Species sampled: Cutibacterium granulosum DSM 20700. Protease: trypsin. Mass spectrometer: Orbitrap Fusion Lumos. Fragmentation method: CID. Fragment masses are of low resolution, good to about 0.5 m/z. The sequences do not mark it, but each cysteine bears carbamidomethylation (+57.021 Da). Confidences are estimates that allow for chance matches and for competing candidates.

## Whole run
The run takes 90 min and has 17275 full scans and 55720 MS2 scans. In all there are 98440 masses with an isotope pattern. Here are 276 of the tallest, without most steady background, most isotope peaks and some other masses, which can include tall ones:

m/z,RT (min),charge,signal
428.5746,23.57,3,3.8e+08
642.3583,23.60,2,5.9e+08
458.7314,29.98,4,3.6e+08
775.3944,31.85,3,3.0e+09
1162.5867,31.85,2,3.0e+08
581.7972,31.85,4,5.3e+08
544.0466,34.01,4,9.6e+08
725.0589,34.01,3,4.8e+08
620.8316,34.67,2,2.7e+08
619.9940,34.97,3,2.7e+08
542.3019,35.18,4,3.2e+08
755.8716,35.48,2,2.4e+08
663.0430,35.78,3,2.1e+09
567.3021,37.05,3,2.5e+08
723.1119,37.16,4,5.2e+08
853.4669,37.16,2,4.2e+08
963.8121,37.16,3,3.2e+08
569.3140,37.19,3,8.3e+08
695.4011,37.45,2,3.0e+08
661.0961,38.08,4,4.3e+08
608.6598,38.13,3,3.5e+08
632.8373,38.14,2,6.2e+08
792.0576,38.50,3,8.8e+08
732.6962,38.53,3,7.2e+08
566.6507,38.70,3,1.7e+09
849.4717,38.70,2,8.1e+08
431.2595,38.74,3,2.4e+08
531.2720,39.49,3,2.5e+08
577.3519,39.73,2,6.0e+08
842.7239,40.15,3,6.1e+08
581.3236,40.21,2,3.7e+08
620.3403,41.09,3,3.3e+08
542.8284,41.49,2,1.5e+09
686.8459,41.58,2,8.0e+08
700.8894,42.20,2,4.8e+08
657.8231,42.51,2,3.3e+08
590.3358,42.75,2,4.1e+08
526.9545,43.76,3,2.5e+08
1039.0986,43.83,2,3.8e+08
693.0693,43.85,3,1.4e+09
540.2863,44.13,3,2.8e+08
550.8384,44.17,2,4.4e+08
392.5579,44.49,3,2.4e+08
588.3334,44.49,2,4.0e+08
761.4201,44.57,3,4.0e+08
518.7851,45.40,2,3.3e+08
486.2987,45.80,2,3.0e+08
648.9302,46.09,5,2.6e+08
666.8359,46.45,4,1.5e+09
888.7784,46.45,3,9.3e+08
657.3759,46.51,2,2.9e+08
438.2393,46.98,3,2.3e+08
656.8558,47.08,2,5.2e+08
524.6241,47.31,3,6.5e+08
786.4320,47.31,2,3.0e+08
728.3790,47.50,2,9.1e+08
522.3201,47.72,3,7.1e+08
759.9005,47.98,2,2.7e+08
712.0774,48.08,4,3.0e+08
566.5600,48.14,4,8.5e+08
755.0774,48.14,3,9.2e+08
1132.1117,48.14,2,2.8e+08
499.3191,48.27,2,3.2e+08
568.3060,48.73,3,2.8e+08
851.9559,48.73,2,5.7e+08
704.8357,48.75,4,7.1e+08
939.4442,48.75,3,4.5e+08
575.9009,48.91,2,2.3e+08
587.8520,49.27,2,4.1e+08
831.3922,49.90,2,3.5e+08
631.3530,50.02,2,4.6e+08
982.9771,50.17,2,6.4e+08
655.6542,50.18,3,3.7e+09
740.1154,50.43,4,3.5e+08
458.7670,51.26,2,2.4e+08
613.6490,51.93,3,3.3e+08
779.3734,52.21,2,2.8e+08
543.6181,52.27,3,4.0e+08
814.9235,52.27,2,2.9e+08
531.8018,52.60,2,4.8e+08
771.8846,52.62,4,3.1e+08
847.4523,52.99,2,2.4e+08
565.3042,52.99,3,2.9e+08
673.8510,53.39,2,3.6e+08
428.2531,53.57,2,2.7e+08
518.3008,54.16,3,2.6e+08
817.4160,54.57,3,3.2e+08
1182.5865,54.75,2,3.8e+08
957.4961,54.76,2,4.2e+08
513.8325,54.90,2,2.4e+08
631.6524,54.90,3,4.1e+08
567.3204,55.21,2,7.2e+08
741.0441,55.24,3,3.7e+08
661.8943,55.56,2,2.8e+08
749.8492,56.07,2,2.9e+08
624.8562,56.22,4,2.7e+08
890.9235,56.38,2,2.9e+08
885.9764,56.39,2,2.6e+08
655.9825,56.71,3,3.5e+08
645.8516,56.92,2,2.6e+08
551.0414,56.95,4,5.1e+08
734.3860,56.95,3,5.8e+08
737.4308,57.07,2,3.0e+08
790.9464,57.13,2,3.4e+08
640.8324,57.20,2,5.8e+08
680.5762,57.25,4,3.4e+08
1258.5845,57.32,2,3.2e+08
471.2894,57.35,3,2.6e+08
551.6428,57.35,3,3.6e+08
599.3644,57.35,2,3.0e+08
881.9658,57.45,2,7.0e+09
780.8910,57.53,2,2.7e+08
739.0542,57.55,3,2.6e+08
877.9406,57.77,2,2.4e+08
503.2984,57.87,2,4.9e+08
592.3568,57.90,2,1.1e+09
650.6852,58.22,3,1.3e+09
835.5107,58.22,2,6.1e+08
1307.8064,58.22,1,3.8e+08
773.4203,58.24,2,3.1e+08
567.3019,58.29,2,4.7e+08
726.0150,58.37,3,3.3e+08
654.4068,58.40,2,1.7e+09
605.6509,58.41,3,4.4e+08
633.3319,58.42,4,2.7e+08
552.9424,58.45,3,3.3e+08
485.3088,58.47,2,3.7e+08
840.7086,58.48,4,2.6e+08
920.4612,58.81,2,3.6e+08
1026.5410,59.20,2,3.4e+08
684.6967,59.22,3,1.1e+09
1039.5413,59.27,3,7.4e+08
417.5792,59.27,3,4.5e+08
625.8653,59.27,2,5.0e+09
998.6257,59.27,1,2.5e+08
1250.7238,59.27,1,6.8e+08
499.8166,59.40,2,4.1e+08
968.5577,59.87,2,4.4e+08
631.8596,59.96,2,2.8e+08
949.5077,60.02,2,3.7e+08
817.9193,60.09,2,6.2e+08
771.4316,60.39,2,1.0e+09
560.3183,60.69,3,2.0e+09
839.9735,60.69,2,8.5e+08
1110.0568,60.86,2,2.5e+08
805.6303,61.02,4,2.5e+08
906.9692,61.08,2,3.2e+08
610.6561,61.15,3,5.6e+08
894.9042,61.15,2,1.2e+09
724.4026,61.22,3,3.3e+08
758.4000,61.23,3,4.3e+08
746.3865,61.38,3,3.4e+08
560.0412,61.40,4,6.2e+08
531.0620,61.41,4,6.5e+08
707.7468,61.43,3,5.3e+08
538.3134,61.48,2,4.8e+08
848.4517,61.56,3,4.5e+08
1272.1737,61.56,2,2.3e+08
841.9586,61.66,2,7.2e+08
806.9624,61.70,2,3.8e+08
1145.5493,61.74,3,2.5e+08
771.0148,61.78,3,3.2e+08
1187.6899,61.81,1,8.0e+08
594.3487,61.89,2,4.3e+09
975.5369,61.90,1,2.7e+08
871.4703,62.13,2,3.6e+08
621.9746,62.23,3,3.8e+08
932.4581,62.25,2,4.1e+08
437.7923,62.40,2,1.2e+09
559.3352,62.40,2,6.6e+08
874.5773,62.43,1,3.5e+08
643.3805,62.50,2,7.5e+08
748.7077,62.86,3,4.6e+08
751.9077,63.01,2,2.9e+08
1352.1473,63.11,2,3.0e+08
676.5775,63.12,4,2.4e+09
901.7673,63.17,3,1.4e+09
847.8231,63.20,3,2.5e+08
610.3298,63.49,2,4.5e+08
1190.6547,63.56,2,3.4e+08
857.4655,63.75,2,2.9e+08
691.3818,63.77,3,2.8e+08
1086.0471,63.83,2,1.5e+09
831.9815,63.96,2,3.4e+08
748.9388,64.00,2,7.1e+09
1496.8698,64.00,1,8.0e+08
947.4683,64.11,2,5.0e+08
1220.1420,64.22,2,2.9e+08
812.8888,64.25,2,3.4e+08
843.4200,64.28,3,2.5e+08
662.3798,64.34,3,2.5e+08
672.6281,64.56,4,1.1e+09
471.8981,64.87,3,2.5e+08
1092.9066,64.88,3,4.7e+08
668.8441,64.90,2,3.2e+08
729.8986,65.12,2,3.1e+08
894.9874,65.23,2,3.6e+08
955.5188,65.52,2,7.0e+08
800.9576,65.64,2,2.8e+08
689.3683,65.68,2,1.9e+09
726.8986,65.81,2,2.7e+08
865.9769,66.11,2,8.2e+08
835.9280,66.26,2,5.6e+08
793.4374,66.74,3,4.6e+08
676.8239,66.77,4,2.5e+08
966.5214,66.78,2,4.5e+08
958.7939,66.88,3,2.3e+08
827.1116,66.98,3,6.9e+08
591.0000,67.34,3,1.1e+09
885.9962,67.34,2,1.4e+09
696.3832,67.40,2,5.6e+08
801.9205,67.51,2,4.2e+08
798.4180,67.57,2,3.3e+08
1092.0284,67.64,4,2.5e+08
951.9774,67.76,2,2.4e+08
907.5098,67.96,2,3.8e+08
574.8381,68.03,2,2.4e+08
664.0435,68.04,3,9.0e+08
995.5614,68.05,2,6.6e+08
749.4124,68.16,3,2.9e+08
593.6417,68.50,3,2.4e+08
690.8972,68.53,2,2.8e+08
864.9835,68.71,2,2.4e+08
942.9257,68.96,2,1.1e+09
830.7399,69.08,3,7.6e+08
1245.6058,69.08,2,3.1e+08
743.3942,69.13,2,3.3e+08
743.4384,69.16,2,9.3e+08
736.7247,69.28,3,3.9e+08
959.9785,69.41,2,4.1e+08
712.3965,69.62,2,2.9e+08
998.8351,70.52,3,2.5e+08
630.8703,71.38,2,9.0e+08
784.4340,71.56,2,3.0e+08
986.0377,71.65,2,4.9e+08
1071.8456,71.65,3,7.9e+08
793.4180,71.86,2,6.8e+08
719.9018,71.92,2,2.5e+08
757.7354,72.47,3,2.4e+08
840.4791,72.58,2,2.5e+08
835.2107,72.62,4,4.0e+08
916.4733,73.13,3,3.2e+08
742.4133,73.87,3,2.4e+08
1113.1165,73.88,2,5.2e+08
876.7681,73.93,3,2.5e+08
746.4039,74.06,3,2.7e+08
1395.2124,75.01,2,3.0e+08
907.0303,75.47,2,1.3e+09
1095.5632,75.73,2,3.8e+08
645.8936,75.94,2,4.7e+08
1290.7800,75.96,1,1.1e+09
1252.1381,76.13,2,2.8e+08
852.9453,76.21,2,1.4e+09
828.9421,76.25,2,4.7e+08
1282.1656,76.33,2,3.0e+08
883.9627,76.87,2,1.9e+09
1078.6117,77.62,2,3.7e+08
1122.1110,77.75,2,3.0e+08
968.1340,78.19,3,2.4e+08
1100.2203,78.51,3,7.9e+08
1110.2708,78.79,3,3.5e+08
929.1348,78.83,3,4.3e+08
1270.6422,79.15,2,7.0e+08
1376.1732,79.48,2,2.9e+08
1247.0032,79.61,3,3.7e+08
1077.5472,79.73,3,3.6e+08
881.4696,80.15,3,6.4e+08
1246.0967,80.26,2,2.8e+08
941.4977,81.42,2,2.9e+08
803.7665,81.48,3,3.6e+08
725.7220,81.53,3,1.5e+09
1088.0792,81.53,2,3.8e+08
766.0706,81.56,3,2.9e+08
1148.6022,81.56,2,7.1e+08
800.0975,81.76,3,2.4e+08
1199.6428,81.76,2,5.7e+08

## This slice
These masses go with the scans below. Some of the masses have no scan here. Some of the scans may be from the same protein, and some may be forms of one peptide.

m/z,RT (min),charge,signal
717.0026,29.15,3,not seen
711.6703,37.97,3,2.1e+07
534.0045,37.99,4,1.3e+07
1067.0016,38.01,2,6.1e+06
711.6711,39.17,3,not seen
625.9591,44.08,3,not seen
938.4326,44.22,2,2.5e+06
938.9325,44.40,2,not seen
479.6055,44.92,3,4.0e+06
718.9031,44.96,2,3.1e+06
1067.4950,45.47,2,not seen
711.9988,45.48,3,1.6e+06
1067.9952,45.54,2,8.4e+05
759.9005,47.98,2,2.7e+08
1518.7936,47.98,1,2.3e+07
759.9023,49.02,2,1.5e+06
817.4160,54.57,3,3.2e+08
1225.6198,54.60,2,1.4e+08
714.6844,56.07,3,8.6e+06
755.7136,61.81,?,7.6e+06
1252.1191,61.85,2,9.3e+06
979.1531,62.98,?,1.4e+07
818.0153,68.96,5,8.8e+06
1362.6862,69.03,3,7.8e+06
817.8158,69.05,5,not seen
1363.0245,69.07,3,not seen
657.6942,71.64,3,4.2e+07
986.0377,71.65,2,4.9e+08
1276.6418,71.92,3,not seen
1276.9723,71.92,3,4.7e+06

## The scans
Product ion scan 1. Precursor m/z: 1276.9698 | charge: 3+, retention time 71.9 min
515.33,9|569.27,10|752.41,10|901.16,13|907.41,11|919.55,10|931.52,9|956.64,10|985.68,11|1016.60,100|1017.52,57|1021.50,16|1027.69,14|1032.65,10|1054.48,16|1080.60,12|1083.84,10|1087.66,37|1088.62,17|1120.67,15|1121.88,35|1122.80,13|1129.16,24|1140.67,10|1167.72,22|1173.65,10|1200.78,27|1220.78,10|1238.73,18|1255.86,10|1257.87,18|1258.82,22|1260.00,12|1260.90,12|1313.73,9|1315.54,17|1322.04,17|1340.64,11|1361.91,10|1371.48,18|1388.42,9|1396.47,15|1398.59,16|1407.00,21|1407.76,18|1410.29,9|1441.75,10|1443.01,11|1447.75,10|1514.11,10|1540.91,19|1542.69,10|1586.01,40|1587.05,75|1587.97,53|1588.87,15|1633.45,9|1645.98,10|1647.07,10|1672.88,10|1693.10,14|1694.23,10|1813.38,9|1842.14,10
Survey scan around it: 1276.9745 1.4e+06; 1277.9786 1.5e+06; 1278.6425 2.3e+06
Rank 1: NEGHGVEEAMIATGEFGKETTVVQ[Deamidated]LLAPLGEDSTIGK (prob. 0.20) / NEGHGVEEAMIATGEFGKETTVVQLLAPLGEDSTIGK isolated at M+1 (prob. 0.05) / N[Deamidated]EGHGVEEAMIATGEFGKETTVVQLLAPLGEDSTIGK (prob. 0.05)
Source protein: Methylmalonyl-CoA epimerase (H641_01898, U1FEA6), if the peptide is right
Ions assigned (top candidate): 919.55 y9, 1016.60 y10, 1017.52 y10 isotope, 1054.48 b10, 1087.66 y11, 1088.62 y11 isotope, 1167.72 b11, 1200.78 y12, 1238.73 b12, 1258.82 b24++, 1313.73 y13, 1315.54 b25++, 1388.42 y27++, 1443.01 y14, 1540.91 b30++, 1672.88 b16, 1813.38 b35++, 1842.14 b36++

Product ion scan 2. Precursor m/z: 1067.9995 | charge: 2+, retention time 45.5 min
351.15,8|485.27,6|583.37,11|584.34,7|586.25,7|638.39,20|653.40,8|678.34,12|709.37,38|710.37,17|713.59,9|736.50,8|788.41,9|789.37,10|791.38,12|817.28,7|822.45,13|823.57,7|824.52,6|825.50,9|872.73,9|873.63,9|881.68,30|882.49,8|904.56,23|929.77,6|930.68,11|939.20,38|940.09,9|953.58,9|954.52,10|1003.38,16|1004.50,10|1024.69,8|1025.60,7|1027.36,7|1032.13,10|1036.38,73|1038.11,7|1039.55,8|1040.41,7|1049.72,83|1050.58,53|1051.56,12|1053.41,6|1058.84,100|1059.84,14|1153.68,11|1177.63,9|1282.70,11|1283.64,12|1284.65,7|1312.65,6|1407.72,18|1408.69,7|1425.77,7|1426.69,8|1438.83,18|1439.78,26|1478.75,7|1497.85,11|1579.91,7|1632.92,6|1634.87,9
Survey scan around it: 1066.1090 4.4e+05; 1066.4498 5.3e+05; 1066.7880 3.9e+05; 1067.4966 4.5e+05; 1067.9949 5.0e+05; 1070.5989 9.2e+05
Rank 1: EKN[Deamidated]EGHGVEEAMIATGEFGK isolated at M+1 (prob. 0.90)
Source protein: Methylmalonyl-CoA epimerase (H641_01898, U1FEA6)
Ions assigned: 351.15 y3, 485.27 b4-NH3, 638.39 y6, 678.34 b6-H2O, 709.37 y7, 710.37 y7 isotope, 713.59 b13++, 736.50 b7-NH3, 788.41 y15++, 817.28 y16++, 822.45 y8, 823.57 y8 isotope, 872.73 y17-H2O++, 881.68 y17++, 939.20 y18++, 953.58 y9, 1003.38 y19++, 1024.69 y10, 1058.84 prec-H2O++, 1153.68 y11, 1282.70 y12, 1312.65 b12, 1407.72 b13-H2O, 1425.77 b13, 1426.69 b13 isotope, 1438.83 y14, 1478.75 b14-H2O, 1579.91 b15-H2O, 1632.92 y16

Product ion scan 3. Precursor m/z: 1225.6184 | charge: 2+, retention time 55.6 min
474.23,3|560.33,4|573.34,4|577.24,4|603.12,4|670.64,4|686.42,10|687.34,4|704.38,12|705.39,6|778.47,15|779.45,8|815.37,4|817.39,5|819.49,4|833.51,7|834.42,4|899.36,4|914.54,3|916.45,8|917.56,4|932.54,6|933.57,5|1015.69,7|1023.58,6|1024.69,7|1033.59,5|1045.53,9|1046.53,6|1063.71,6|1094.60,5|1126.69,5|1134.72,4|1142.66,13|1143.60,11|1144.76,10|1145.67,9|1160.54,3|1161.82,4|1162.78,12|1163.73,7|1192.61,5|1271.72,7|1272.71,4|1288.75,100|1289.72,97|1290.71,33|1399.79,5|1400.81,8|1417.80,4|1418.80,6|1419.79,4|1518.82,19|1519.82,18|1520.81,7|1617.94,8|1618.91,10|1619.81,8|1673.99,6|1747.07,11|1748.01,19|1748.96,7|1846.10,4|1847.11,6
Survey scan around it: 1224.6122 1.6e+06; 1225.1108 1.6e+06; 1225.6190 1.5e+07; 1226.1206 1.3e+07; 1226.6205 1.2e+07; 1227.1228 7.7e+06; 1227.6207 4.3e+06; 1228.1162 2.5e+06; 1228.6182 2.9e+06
Rank 1: YTGGILVEVTEPPAGGMPYKQDK (prob. 0.90)
Source protein: Methylmalonyl-CoA epimerase (H641_01898, U1FEA6)
Ions assigned: 474.23 b5-H2O, 686.42 b7-H2O, 687.34 b7-H2O isotope, 704.38 b7, 705.39 b7 isotope, 778.47 y6, 779.45 y6 isotope, 833.51 b8, 834.42 b8 isotope, 932.54 b9, 1015.69 b10-H2O, 1023.58 y9, 1033.59 b10, 1094.60 y10, 1134.72 a11, 1162.78 b11, 1163.73 b11 isotope, 1271.72 y12-NH3, 1272.71 y12-NH3 isotope, 1288.75 y12, 1289.72 y12 isotope, 1399.79 y13-H2O, 1400.81 y13-NH3, 1417.80 y13, 1518.82 y14, 1519.82 y14 isotope, 1617.94 y15, 1618.91 y15 isotope, 1747.07 y16, 1846.10 y17

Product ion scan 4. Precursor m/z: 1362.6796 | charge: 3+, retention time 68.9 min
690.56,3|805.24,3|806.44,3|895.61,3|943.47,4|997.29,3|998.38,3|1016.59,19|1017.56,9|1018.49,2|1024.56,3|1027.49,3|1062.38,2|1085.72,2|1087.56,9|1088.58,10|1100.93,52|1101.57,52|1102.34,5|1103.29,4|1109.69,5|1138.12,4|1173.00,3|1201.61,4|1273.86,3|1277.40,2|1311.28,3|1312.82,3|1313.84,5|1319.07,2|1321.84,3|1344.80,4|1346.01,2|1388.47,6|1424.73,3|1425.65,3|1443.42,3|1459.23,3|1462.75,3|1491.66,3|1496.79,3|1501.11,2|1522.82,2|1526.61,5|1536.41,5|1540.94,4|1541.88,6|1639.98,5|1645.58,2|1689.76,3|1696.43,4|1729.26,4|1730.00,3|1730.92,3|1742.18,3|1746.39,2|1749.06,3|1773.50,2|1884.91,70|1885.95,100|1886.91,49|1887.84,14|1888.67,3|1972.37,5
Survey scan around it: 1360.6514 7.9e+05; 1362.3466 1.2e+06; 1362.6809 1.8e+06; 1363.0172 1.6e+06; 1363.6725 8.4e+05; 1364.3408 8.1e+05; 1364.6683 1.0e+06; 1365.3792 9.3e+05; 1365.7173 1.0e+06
Rank 1: EKNEGHGVEEAMIATGEFGKETTVVQ[Deamidated]LLAPLGEDSTIGK (prob. 0.40) / EKN[Deamidated]EGHGVEEAMIATGEFGKETTVVQLLAPLGEDSTIGK (prob. 0.15) / EKNEGHGVEEAMIATGEFGKETTVVQLLAPLGEDSTIGK isolated at M+1 (prob. 0.10)
Source protein: Methylmalonyl-CoA epimerase (H641_01898, U1FEA6), if the peptide is right
Ions assigned (top candidate): 806.44 y8, 1016.59 y10, 1017.56 y10 isotope, 1087.56 y11, 1088.58 b31-H2O+++, 1109.69 b10, 1388.47 y27++, 1424.73 b13, 1541.88 y15, 1696.43 y33++, 1742.18 y17, 1884.91 b36++

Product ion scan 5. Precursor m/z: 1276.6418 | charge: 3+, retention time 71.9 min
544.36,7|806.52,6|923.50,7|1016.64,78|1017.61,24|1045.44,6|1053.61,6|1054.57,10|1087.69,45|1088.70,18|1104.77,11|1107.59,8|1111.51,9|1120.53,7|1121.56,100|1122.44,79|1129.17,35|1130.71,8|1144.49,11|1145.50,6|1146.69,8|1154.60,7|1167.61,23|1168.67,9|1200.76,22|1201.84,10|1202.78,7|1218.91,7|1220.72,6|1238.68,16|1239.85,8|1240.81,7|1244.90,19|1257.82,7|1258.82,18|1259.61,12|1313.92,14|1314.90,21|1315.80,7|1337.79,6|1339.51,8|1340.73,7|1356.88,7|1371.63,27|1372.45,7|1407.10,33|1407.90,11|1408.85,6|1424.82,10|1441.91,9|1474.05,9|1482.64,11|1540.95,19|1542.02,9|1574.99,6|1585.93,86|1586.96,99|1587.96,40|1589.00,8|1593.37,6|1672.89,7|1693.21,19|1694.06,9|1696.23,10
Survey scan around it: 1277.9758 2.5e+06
Rank 1: NEGHGVEEAMIATGEFGKETTVVQLLAPLGEDSTIGK (prob. 0.90)
Source protein: Methylmalonyl-CoA epimerase (H641_01898, U1FEA6)
Ions assigned: 544.36 y11++, 806.52 y8, 923.50 b9, 1016.64 y10, 1017.61 y10 isotope, 1054.57 b10, 1087.69 y11, 1088.70 y11 isotope, 1144.49 b22++, 1167.61 b11, 1168.67 b11 isotope, 1200.76 y12, 1201.84 y12 isotope, 1220.72 b12-H2O, 1238.68 b12, 1239.85 b12 isotope, 1313.92 y13, 1314.90 b25++, 1371.63 b26++, 1407.10 b27++, 1424.82 y14-NH3, 1441.91 y14, 1540.95 y15, 1542.02 y15 isotope, 1672.89 b16, 1696.23 y33++

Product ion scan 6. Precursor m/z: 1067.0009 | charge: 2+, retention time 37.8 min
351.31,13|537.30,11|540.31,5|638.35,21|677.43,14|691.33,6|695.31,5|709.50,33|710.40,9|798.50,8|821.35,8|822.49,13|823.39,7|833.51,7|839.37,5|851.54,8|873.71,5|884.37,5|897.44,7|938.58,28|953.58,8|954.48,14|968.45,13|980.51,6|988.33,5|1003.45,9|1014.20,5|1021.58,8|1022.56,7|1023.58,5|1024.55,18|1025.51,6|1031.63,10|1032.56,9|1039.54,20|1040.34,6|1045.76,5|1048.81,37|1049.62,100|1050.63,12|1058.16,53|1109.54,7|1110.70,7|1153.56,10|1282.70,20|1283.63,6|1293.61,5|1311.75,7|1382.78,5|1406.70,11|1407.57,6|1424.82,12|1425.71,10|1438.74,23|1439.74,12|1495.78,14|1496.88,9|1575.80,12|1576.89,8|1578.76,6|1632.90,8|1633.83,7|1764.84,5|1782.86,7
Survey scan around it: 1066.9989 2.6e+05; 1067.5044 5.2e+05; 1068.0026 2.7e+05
Rank 1: EKNEGHGVEEAMIATGEFGK (prob. 0.99)
Source protein: Methylmalonyl-CoA epimerase (H641_01898, U1FEA6)
Ions assigned: 351.31 y3, 537.30 y5, 540.31 b5-H2O, 638.35 y6, 677.43 b6-H2O, 695.31 b6, 709.50 y7, 710.40 y7 isotope, 822.49 y8, 833.51 b8-H2O, 851.54 b8, 938.58 y18++, 953.58 y9, 980.51 b9, 1024.55 y10, 1025.51 y10 isotope, 1058.16 prec-H2O++, 1109.54 b10, 1153.56 y11, 1282.70 y12, 1293.61 b12-H2O, 1311.75 b12, 1406.70 b13-H2O, 1407.57 b13-H2O isotope, 1424.82 b13, 1425.71 b13 isotope, 1438.74 y14, 1439.74 y14 isotope, 1495.78 b14, 1496.88 b14 isotope, 1575.80 y15, 1576.89 y15 isotope, 1578.76 b15-H2O, 1632.90 y16, 1633.83 y16 isotope, 1764.84 b17-H2O, 1782.86 b17

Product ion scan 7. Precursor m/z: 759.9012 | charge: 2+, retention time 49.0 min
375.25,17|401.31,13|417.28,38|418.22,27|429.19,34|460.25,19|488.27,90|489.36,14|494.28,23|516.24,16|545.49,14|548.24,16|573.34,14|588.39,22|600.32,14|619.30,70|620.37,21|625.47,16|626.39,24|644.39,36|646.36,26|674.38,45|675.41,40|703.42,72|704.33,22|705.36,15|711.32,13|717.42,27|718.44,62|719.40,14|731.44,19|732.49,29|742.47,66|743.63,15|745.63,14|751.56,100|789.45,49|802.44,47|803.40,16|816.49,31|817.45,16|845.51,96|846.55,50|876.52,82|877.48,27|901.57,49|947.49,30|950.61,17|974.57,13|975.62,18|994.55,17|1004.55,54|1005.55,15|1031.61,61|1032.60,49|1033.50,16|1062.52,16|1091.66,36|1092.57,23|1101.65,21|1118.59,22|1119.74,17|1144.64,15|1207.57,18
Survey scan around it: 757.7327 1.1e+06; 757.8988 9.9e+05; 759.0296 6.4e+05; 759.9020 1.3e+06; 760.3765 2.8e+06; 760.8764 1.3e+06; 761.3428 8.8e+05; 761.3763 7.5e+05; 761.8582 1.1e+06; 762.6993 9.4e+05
Rank 1: GAVFIGEPSIGTAGSR (prob. 0.90)
Source protein: Methylmalonyl-CoA epimerase (H641_01898, U1FEA6)
Ions assigned: 375.25 b4, 460.25 a5, 488.27 b5, 489.36 b5 isotope, 545.49 b6, 548.24 y6, 646.36 a7 or y13++, 674.38 b7, 731.44 y15++ or y8-NH3, 845.51 y9, 846.55 y9 isotope, 974.57 y10, 1031.61 y11, 1032.60 y11 isotope, 1144.64 y12

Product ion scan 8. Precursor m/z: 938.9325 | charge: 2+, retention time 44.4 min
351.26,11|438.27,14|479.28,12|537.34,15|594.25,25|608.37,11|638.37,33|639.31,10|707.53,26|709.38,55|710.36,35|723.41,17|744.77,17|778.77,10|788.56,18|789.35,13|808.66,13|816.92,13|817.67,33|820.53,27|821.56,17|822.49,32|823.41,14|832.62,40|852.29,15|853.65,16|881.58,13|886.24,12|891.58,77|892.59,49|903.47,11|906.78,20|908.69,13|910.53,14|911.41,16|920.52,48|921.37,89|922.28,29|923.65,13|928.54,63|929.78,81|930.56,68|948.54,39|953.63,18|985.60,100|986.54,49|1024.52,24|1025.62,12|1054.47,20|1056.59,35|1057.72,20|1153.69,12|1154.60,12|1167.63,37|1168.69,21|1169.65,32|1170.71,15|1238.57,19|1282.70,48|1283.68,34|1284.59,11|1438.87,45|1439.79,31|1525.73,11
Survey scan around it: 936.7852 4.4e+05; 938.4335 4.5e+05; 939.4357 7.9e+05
Rank 1: NEGHGVEEAMIATGEFGK isolated at M+1 (prob. 0.99)
Source protein: Methylmalonyl-CoA epimerase (H641_01898, U1FEA6)
Ions assigned: 351.26 y3, 438.27 b4, 537.34 y5, 594.25 b6, 638.37 y6, 639.31 y6 isotope, 709.38 y7, 723.41 b7, 788.56 y15++, 816.92 y16++, 822.49 y8, 823.41 y8 isotope, 852.29 b8, 881.58 y17++, 929.78 prec-H2O++, 953.63 y9, 1024.52 y10, 1025.62 y10 isotope, 1054.47 b10, 1153.69 y11, 1167.63 b11, 1168.69 b11 isotope, 1238.57 b12, 1282.70 y12, 1283.68 y12 isotope, 1438.87 y14, 1439.79 y14 isotope, 1525.73 b15

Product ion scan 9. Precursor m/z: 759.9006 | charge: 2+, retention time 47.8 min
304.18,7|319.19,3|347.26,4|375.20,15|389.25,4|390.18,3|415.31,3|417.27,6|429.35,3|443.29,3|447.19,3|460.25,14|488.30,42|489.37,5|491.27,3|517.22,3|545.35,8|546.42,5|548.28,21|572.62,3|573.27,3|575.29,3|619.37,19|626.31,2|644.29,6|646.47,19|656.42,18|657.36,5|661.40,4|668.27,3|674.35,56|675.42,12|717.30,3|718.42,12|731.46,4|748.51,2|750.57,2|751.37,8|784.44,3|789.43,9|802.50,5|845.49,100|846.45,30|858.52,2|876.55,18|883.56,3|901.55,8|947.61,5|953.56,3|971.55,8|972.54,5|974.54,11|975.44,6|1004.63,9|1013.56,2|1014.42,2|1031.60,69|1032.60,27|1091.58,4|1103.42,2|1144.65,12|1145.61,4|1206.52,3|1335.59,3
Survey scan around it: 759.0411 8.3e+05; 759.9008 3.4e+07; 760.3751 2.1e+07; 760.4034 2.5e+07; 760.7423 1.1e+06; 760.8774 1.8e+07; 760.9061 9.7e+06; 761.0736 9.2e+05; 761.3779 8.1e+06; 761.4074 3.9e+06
The same precursor as scan 7. Shared peaks include that scan's b5, b6, b7, y6, y9, y10, y11 and y12.
Rank 1: GAVFIGEPSIGTAGSR (prob. 0.99)
Source protein: Methylmalonyl-CoA epimerase (H641_01898, U1FEA6)
Ions assigned: 319.19 y3, 347.26 a4, 375.20 b4, 460.25 a5, 488.30 b5, 489.37 b5 isotope, 491.27 y5, 545.35 b6, 548.28 y6, 644.29 y7-NH3, 646.47 y13++ or a7, 656.42 b7-H2O, 661.40 y7, 674.35 b7, 675.42 b7 isotope, 748.51 y8, 845.49 y9, 846.45 y9 isotope, 858.52 b9, 953.56 b10-H2O, 971.55 b10, 972.54 b10 isotope, 974.54 y10, 975.44 y10 isotope, 1013.56 y11-H2O, 1014.42 y11-NH3, 1031.60 y11, 1032.60 y11 isotope, 1144.65 y12, 1145.61 y12 isotope

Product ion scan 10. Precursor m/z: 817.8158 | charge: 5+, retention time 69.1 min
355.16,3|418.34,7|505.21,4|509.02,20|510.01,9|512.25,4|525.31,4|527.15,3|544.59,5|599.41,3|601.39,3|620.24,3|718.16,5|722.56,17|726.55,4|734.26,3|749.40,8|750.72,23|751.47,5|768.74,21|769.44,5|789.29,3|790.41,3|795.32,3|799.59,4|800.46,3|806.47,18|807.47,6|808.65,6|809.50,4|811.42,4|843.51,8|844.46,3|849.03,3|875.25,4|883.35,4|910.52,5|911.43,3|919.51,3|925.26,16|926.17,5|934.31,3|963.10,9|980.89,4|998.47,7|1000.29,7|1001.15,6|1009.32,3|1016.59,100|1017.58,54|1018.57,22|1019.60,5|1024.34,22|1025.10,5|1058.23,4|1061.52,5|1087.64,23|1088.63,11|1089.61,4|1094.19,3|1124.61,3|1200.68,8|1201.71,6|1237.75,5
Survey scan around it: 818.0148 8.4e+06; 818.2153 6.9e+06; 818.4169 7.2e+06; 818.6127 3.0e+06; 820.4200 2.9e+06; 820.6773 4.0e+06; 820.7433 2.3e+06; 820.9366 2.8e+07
Against scan 5, this peptide measures about 257.14 Da heavier. Recurring here: scan 5's y8, y10, y11 and y12.
Rank 1: EKNEGHGVEEAMIATGEFGKETTVVQLLAPLGEDSTIGK (prob. 0.90)
Source protein: Methylmalonyl-CoA epimerase (H641_01898, U1FEA6)
Ions assigned: 418.34 y4, 509.02 y10++, 749.40 y7, 768.74 y22+++, 806.47 y8, 807.47 y8 isotope, 919.51 y9, 1016.59 y10, 1017.58 y10 isotope, 1024.34 b29+++, 1058.23 b20++, 1087.64 y11, 1088.63 y11 isotope, 1200.68 y12, 1201.71 y12 isotope

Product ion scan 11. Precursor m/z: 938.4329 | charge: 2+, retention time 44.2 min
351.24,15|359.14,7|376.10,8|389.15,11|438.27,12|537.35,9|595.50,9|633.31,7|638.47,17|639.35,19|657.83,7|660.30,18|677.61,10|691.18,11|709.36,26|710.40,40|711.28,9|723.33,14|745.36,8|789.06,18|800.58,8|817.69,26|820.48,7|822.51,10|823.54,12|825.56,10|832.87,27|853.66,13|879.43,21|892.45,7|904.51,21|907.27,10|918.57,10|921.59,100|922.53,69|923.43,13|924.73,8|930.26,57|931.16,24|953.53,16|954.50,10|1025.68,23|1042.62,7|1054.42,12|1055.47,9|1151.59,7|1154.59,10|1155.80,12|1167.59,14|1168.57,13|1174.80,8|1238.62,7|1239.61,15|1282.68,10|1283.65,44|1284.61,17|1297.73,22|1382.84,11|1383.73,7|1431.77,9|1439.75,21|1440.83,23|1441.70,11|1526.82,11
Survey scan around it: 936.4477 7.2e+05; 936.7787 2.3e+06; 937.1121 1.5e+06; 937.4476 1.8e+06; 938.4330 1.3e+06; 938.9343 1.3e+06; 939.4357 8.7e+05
Against scan 6, this peptide measures about 257.14 Da lighter. Shared peaks include that scan's y3, y5, y6, y7, y8, y9 and y12. Moved by the same mass: that scan's b6 to 438.27 (b4 here), b9 to 723.33 (b7 here), b12 to 1054.42 (b10 here), b13 to 1167.59 (b11 here), b14 to 1238.62 (b12 here).
Rank 1: NEGHGVEEAMIATGEFGK (prob. 0.99)
Source protein: Methylmalonyl-CoA epimerase (H641_01898, U1FEA6)
Ions assigned: 351.24 y3, 438.27 b4, 537.35 y5, 638.47 y6, 709.36 y7, 723.33 b7, 822.51 y8, 923.43 b9, 953.53 y9, 954.50 y9 isotope, 1054.42 b10, 1055.47 b10 isotope, 1167.59 b11, 1168.57 b11 isotope, 1238.62 b12, 1282.68 y12

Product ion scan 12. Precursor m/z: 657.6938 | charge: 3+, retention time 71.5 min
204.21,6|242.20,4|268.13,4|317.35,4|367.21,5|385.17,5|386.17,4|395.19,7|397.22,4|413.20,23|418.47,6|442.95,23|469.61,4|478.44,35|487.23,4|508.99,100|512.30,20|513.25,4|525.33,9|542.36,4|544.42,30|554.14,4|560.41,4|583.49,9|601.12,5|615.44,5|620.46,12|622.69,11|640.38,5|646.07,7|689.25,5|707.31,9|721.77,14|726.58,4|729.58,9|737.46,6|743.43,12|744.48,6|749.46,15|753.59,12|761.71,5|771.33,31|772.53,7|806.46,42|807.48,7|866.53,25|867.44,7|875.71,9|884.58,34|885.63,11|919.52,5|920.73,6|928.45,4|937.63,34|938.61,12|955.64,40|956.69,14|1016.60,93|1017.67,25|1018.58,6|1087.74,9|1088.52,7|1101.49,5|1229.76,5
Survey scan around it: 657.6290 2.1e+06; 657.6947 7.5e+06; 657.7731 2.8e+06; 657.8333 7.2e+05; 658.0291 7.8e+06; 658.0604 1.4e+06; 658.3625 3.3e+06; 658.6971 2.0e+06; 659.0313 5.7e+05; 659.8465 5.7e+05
Against scan 5, the neutral mass is about 1856.84 Da lighter. Shared peaks include scan 5's y8, y10, y11 and y11++. Shifted by that mass, divided by the ion's charge: scan 5's b26++ to 442.95 (b8++ here), b27++ to 478.44 (b9++ here).
Rank 1: ETTVVQLLAPLGEDSTIGK (prob. 0.99)
Source protein: Methylmalonyl-CoA epimerase (H641_01898, U1FEA6)
Ions assigned: 204.21 y2, 317.35 y3, 413.20 b4-H2O, 418.47 y4, 442.95 b8++, 478.44 b9++, 508.99 y10++, 512.30 b5-H2O, 513.25 b5-H2O isotope, 544.42 y11++, 583.49 b11++, 601.12 y12++, 620.46 y6, 640.38 b6-H2O, 721.77 y14++, 743.43 a7, 749.46 y7, 771.33 y15++, 806.46 y8, 807.48 y8 isotope, 866.53 b8-H2O, 867.44 b8-H2O isotope, 875.71 b17-H2O++, 884.58 b8 or b17++, 919.52 y9, 937.63 b9-H2O, 938.61 b9-H2O isotope, 955.64 b9, 956.69 b9 isotope, 1016.60 y10, 1017.67 y10 isotope, 1087.74 y11

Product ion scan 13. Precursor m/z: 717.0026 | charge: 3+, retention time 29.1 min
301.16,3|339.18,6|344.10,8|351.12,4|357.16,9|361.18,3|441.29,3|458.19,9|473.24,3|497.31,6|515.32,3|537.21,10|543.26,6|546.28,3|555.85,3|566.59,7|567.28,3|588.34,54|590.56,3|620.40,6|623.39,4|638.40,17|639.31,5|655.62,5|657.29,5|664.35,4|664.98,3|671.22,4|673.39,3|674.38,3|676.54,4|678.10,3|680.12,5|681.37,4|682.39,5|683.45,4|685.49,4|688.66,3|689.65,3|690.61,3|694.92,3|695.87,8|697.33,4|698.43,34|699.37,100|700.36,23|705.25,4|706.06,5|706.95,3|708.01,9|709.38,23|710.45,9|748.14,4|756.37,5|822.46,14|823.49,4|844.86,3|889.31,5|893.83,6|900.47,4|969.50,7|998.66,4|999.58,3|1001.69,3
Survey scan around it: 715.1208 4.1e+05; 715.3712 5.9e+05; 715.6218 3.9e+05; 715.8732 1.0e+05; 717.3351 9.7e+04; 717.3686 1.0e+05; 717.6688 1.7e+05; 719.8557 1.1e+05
Relative to scan 6, the neutral mass is about 16.00 Da heavier. Recurring here: scan 6's y5, y6, y7 and y8. Shifted by that mass: that scan's y9 to 969.50.
Rank 1: EKNEGHGVEEAM[Oxidation]IATGEFGK (prob. 0.99)
Source protein: Methylmalonyl-CoA epimerase (H641_01898, U1FEA6)
Ions assigned: 344.10 a3, 537.21 y5, 638.40 y6, 639.31 y6 isotope, 664.35 b12++, 699.37 y13++, 709.38 y7, 710.45 y7 isotope, 756.37 b14++, 822.46 y8, 823.49 y8 isotope, 969.50 y9

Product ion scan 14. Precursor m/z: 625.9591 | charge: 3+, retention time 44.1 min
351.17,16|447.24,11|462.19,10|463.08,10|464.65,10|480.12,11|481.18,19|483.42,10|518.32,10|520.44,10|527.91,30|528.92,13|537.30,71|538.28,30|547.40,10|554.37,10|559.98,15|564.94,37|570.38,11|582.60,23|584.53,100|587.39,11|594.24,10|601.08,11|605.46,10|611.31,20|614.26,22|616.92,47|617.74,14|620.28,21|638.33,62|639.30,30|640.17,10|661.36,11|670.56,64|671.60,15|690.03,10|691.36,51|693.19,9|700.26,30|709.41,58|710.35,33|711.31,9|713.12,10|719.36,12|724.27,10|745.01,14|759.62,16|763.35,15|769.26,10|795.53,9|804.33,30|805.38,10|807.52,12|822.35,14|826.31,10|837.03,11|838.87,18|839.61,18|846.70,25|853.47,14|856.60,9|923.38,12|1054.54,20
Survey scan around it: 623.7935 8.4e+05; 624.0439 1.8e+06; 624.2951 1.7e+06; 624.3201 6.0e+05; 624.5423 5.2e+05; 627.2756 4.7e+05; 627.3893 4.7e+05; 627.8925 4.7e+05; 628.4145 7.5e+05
The same neutral mass as scan 11, at another charge and at about the same time. The peaks in common include scan 11's b9, b10, y3, y5, y6, y7 and y8.
Rank 1: NEGHGVEEAMIATGEFGK (prob. 0.99)
Source protein: Methylmalonyl-CoA epimerase (H641_01898, U1FEA6)
Ions assigned: 351.17 y3, 462.19 b9++ or y4-H2O, 480.12 y4, 527.91 b10++, 537.30 y5, 538.28 y5 isotope, 584.53 b11++, 594.24 b6, 638.33 y6, 639.30 y6 isotope, 670.56 b13++, 691.36 y13++, 709.41 y7, 710.35 y7 isotope, 763.35 b15++, 822.35 y8, 837.03 b16++, 923.38 b9, 1054.54 b10

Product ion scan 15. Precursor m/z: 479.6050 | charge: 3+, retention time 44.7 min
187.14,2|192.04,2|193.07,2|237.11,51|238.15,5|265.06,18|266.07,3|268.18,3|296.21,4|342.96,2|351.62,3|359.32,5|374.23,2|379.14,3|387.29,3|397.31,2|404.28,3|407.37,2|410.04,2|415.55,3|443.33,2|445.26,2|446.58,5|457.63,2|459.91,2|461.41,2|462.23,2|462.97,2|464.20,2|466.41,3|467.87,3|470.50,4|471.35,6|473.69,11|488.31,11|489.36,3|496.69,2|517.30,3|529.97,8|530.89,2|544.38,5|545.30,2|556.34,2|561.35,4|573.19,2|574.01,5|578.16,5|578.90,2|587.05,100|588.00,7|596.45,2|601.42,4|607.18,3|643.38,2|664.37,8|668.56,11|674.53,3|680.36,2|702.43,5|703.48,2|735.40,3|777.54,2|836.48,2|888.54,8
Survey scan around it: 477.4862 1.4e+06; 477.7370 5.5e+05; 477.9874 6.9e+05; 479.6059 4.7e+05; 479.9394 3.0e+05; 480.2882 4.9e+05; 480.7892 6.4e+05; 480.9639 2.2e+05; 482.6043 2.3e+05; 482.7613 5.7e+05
Rank 1: TYNLDKTIEVLK (prob. 0.99)
Source protein: Methylmalonyl-CoA epimerase (H641_01898, U1FEA6)
Ions assigned: 237.11 a2, 265.06 b2, 379.14 b3, 488.31 y4, 489.36 y4 isotope, 529.97 y9++, 587.05 y10++, 601.42 y5, 607.18 b5, 668.56 y11++, 702.43 y6, 703.48 y6 isotope, 735.40 b6, 836.48 b7

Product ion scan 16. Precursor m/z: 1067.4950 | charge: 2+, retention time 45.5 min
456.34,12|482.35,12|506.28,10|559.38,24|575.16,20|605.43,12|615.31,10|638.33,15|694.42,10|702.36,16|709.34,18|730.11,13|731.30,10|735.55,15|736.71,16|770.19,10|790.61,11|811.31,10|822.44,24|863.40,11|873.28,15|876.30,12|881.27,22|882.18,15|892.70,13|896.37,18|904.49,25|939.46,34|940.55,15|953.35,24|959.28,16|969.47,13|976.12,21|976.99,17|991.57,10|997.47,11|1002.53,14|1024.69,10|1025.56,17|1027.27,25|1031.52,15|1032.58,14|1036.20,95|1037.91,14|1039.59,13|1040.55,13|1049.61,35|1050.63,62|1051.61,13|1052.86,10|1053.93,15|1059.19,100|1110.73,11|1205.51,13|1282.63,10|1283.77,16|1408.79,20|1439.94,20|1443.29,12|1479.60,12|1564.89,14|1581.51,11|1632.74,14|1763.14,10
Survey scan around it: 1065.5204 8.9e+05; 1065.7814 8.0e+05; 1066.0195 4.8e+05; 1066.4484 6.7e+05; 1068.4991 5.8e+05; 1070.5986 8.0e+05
Relative to scan 6, the neutral mass is about 0.99 Da heavier. Shared peaks include scan 6's y6, y7, y8, y10, y12 and y16.
Rank 1: EKN[Deamidated]EGHGVEEAMIATGEFGK (prob. 0.70)
Source protein: Methylmalonyl-CoA epimerase (H641_01898, U1FEA6), if the peptide is right
Ions assigned: 559.38 b5, 638.33 y6, 709.34 y7, 822.44 y8, 953.35 y9 or a9, 1024.69 y10, 1282.63 y12, 1479.60 b14-NH3, 1632.74 y16

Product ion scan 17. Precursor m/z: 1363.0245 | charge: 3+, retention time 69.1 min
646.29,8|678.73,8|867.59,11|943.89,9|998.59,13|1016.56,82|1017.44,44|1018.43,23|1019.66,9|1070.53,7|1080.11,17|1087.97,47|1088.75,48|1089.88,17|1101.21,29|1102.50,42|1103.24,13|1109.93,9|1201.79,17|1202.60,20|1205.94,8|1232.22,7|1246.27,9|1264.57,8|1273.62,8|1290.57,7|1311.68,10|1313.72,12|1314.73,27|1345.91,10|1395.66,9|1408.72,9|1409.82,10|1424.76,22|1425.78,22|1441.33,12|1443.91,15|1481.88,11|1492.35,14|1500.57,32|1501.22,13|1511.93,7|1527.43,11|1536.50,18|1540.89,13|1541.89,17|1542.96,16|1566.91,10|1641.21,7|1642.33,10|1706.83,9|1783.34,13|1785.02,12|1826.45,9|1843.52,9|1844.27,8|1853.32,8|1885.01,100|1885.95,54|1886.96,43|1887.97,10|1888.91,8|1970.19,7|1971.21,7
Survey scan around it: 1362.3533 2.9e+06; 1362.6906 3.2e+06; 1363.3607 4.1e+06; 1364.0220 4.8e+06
Rank 1: EKN[Deamidated]EGHGVEEAMIATGEFGKETTVVQLLAPLGEDSTIGK isolated at M+1 (prob. 0.50) / EKNEGHGVEEAMIATGEFGKETTVVQLLAPLGEDSTIGK isolated at M+2 (prob. 0.35)
Source protein: Methylmalonyl-CoA epimerase (H641_01898, U1FEA6)
Ions assigned (top candidate): 998.59 y10-H2O, 1016.56 y10, 1017.44 y10 isotope, 1070.53 y11-NH3, 1087.97 y11, 1264.57 b24-H2O++, 1273.62 b24++, 1313.72 y13, 1408.72 b13-NH3, 1409.82 b13-NH3 isotope, 1424.76 y14-NH3, 1443.91 b27++, 1500.57 b28++, 1540.89 y15, 1641.21 b31++, 1970.19 y38-H2O++

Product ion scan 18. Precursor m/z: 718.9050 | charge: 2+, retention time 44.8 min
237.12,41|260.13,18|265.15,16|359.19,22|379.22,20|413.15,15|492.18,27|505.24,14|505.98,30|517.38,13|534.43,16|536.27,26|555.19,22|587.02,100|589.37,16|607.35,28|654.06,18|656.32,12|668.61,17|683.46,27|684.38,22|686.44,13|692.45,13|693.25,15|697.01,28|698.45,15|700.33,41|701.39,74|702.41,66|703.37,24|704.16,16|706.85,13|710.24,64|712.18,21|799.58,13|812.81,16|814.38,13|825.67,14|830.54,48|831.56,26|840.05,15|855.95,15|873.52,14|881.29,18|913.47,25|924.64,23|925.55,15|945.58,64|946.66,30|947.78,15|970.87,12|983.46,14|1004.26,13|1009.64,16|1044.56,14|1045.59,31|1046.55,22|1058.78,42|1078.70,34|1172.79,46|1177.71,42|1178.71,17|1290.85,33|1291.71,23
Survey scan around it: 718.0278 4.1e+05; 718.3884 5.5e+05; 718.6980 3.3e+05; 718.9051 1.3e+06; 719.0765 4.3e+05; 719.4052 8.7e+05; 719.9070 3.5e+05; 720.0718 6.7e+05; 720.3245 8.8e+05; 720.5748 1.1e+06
Same neutral mass as scan 15, at another charge and at about the same time. The peaks in common include that scan's b2, b3, b5, y10++ and y11++.
Rank 1: TYNLDKTIEVLK (prob. 0.99)
Source protein: Methylmalonyl-CoA epimerase (H641_01898, U1FEA6)
Ions assigned: 237.12 a2, 260.13 y2, 265.15 b2, 359.19 y3, 379.22 b3, 492.18 b4, 587.02 y10++, 589.37 b5-H2O, 607.35 b5, 668.61 y11++, 710.24 prec-H2O++, 830.54 y7, 831.56 y7 isotope, 945.58 y8, 946.66 y8 isotope, 1058.78 y9, 1078.70 b9, 1172.79 y10, 1177.71 b10, 1178.71 b10 isotope, 1290.85 b11, 1291.71 b11 isotope

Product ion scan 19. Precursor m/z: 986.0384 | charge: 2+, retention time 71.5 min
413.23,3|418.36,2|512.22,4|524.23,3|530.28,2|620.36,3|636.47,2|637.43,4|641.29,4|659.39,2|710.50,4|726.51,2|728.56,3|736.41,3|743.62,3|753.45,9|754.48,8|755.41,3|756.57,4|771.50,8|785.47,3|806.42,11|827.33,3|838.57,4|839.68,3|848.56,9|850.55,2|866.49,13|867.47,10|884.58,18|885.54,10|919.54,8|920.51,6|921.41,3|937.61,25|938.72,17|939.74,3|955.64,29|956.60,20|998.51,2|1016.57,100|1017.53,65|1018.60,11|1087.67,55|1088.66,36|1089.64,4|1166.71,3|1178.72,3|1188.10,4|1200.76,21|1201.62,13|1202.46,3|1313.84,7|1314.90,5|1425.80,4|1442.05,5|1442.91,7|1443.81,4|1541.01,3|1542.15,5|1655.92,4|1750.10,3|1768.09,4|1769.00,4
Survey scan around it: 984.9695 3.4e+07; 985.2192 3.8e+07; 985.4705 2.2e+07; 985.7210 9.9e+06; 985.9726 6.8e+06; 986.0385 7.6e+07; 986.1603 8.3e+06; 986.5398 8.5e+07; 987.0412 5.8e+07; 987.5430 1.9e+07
Same neutral mass as scan 12, at another charge and at about the same time. Shared peaks include that scan's b9, y4, y6, y8, y9, y10 and y11.
Rank 1: ETTVVQLLAPLGEDSTIGK (prob. 0.99)
Source protein: Methylmalonyl-CoA epimerase (H641_01898, U1FEA6)
Ions assigned: 413.23 b4-H2O, 418.36 y4, 530.28 b5, 620.36 y6, 641.29 b6-NH3, 743.62 a7, 753.45 b7-H2O, 771.50 b7, 806.42 y8, 866.49 b8-H2O, 884.58 b8, 885.54 b8 isotope, 919.54 y9, 937.61 b9-H2O, 938.72 b9-H2O isotope, 955.64 b9, 956.60 b9 isotope, 998.51 y10-H2O, 1016.57 y10, 1017.53 y10 isotope, 1087.67 y11, 1088.66 y11 isotope, 1200.76 y12, 1201.62 y12 isotope, 1313.84 y13, 1314.90 y13 isotope, 1541.01 y15, 1750.10 b17-H2O, 1768.09 b17, 1769.00 b17 isotope

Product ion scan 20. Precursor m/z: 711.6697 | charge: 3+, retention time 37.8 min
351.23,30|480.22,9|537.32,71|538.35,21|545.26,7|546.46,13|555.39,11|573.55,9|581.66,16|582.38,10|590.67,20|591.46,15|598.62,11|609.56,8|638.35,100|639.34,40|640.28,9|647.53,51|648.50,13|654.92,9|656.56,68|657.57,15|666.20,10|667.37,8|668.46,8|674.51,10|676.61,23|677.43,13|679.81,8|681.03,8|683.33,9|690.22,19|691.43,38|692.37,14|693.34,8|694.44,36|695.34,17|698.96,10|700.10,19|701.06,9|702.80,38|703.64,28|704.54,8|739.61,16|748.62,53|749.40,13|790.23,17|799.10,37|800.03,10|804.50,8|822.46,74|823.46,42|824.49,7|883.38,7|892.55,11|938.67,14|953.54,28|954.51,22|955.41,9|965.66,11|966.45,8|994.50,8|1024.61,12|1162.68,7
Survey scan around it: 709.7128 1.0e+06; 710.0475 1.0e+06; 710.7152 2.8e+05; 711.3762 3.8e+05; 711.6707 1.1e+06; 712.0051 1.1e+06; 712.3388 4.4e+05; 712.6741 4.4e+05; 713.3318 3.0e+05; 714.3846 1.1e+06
The same neutral mass as scan 6, at another charge and at about the same time. Recurring here: that scan's y3, y5, y6, y8, y9, y10 and y18++.
Rank 1: EKNEGHGVEEAMIATGEFGK (prob. 0.99)
Source protein: Methylmalonyl-CoA epimerase (H641_01898, U1FEA6)
Ions assigned: 351.23 y3, 480.22 y4, 537.32 y5, 538.35 y5 isotope, 545.26 y16+++, 555.39 b10++, 638.35 y6, 639.34 y6 isotope, 647.53 b12-H2O++, 656.56 b12++, 691.43 y13++, 739.61 b14-H2O++, 748.62 b14++, 799.10 b15++, 804.50 y8-H2O, 822.46 y8, 823.46 y8 isotope, 938.67 y18++, 953.54 y9, 965.66 b18++, 1024.61 y10, 1162.68 b11-H2O

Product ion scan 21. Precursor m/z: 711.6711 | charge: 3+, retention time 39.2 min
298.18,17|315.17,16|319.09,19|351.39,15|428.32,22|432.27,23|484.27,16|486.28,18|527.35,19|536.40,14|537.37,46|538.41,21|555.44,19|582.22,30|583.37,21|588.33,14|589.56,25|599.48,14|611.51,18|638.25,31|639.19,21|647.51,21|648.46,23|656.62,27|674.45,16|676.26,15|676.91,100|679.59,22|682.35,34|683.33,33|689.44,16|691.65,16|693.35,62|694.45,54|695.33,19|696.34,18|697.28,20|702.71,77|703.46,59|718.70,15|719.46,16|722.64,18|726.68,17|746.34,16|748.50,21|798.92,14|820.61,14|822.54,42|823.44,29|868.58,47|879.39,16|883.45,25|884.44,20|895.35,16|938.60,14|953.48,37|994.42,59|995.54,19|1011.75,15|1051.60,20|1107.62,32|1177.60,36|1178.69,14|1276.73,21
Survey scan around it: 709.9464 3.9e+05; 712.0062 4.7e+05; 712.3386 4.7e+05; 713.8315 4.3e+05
Same precursor as scan 20. Shared peaks include that scan's b15++, y3, y5, y6, y8, y9, y13++ and y18++.
Rank 1: EKNEGHGVEEAMIATGEFGK (prob. 0.99)
Source protein: Methylmalonyl-CoA epimerase (H641_01898, U1FEA6)
Ions assigned: 351.39 y3, 484.27 b4-NH3, 537.37 y5, 538.41 y5 isotope, 555.44 b10++, 588.33 y17+++, 638.25 y6, 647.51 b12-H2O++, 656.62 b12++, 691.65 y13++, 748.50 b14++, 798.92 b15++, 822.54 y8, 938.60 y18++, 953.48 y9, 994.42 b19++

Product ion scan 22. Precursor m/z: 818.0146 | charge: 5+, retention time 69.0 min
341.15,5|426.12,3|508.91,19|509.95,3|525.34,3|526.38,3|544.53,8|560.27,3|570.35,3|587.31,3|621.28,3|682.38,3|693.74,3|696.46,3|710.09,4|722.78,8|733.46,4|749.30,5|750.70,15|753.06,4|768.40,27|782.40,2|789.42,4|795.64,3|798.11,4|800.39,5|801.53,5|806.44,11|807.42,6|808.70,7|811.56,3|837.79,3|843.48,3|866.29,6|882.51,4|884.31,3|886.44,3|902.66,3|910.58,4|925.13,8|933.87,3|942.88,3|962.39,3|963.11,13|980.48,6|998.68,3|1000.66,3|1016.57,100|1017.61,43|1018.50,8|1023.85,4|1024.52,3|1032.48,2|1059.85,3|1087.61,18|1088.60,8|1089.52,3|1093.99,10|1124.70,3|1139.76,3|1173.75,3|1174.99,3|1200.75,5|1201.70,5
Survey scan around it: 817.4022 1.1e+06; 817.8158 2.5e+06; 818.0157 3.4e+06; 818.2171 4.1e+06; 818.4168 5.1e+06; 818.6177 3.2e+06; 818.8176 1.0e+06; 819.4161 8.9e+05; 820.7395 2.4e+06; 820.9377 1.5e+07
Rank 1: EKNEGHGVEEAMIATGEFGKETTVVQLLAPLGEDSTIGK isolated at M+1 (prob. 0.80) / EKN[Deamidated]EGHGVEEAMIATGEFGKETTVVQLLAPLGEDSTIGK (prob. 0.05)
Source protein: Methylmalonyl-CoA epimerase (H641_01898, U1FEA6)
Ions assigned (top candidate): 508.91 y10++, 544.53 y11++, 768.40 y22+++, 789.42 y8-NH3, 806.44 y8, 807.42 y8 isotope, 925.13 b26+++, 980.48 b9, 1016.57 y10, 1017.61 y10 isotope, 1087.61 y11, 1088.60 y11 isotope, 1093.99 b31+++, 1200.75 y12

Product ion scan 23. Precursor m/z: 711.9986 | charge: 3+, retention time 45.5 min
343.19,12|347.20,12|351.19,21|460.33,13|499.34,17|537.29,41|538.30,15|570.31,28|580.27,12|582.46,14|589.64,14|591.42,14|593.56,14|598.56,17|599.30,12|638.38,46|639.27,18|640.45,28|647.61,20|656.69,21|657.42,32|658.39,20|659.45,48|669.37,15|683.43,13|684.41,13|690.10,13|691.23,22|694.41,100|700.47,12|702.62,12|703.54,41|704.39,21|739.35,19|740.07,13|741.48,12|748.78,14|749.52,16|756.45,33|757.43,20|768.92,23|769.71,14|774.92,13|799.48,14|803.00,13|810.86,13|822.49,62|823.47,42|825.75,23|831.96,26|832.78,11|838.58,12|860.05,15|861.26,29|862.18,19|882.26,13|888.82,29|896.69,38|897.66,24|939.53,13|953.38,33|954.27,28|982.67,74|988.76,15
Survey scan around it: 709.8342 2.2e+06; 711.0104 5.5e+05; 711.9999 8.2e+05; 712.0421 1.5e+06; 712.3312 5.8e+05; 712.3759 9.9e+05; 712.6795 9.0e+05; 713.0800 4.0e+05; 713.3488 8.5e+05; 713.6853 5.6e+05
Rank 1: EKN[Deamidated]EGHGVEEAMIATGEFGK (prob. 0.40)
Source protein: Methylmalonyl-CoA epimerase (H641_01898, U1FEA6), if the peptide is right
Ions assigned: 351.19 y3, 537.29 y5, 538.30 y5 isotope, 591.42 b11++, 638.38 y6, 639.27 y6 isotope, 748.78 b14++, 799.48 b15++, 822.49 y8, 823.47 y8 isotope, 953.38 y9

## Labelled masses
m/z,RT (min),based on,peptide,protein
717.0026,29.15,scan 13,EKNEGHGVEEAM[Oxidation]IATGEFGK,Methylmalonyl-CoA epimerase (U1FEA6)
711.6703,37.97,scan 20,EKNEGHGVEEAMIATGEFGK,Methylmalonyl-CoA epimerase (U1FEA6)
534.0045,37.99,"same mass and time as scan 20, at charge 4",EKNEGHGVEEAMIATGEFGK,Methylmalonyl-CoA epimerase (U1FEA6)
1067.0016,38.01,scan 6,EKNEGHGVEEAMIATGEFGK,Methylmalonyl-CoA epimerase (U1FEA6)
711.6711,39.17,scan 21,EKNEGHGVEEAMIATGEFGK,Methylmalonyl-CoA epimerase (U1FEA6)
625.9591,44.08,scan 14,NEGHGVEEAMIATGEFGK,Methylmalonyl-CoA epimerase (U1FEA6)
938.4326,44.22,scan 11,NEGHGVEEAMIATGEFGK,Methylmalonyl-CoA epimerase (U1FEA6)
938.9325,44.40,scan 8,NEGHGVEEAMIATGEFGK isolated at M+1,Methylmalonyl-CoA epimerase (U1FEA6)
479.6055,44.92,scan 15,TYNLDKTIEVLK,Methylmalonyl-CoA epimerase (U1FEA6)
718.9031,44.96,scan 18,TYNLDKTIEVLK,Methylmalonyl-CoA epimerase (U1FEA6)
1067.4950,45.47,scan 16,EKN[Deamidated]EGHGVEEAMIATGEFGK (uncertain),"Methylmalonyl-CoA epimerase (U1FEA6), if the peptide is right"
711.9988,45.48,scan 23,EKN[Deamidated]EGHGVEEAMIATGEFGK (only a guess),"Methylmalonyl-CoA epimerase (U1FEA6), if the peptide is right"
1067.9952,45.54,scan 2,EKN[Deamidated]EGHGVEEAMIATGEFGK isolated at M+1,Methylmalonyl-CoA epimerase (U1FEA6)
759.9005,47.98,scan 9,GAVFIGEPSIGTAGSR,Methylmalonyl-CoA epimerase (U1FEA6)
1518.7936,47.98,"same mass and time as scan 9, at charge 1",GAVFIGEPSIGTAGSR,Methylmalonyl-CoA epimerase (U1FEA6)
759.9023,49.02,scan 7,GAVFIGEPSIGTAGSR,Methylmalonyl-CoA epimerase (U1FEA6)
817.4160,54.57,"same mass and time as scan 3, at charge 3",YTGGILVEVTEPPAGGMPYKQDK,Methylmalonyl-CoA epimerase (U1FEA6)
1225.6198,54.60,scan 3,YTGGILVEVTEPPAGGMPYKQDK,Methylmalonyl-CoA epimerase (U1FEA6)
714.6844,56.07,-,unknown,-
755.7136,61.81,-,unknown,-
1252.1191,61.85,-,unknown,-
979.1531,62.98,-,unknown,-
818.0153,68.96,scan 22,EKNEGHGVEEAMIATGEFGKETTVVQLLAPLGEDSTIGK isolated at M+1 (uncertain),Methylmalonyl-CoA epimerase (U1FEA6)
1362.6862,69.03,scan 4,EKNEGHGVEEAMIATGEFGKETTVVQ[Deamidated]LLAPLGEDSTIGK (only a guess),"Methylmalonyl-CoA epimerase (U1FEA6), if the peptide is right"
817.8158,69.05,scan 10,EKNEGHGVEEAMIATGEFGKETTVVQLLAPLGEDSTIGK,Methylmalonyl-CoA epimerase (U1FEA6)
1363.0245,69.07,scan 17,EKN[Deamidated]EGHGVEEAMIATGEFGKETTVVQLLAPLGEDSTIGK isolated at M+1 (uncertain),Methylmalonyl-CoA epimerase (U1FEA6)
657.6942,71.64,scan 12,ETTVVQLLAPLGEDSTIGK,Methylmalonyl-CoA epimerase (U1FEA6)
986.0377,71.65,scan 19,ETTVVQLLAPLGEDSTIGK,Methylmalonyl-CoA epimerase (U1FEA6)
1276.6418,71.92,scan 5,NEGHGVEEAMIATGEFGKETTVVQLLAPLGEDSTIGK,Methylmalonyl-CoA epimerase (U1FEA6)
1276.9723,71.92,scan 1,NEGHGVEEAMIATGEFGKETTVVQ[Deamidated]LLAPLGEDSTIGK (only a guess),"Methylmalonyl-CoA epimerase (U1FEA6), if the peptide is right"

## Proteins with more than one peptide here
- Scans 2, 3, 5, 6, 7, 8, 9, 10, 11, 12, 13, 14, 15, 17, 18, 19, 20, 21 and 22: 8 peptides of Methylmalonyl-CoA epimerase (H641_01898, U1FEA6). These scans cover residues 41-79, 95-106, 109-124 and 132-154 of its 154 residues. Scans 1, 4, 16 and 23 may belong here too.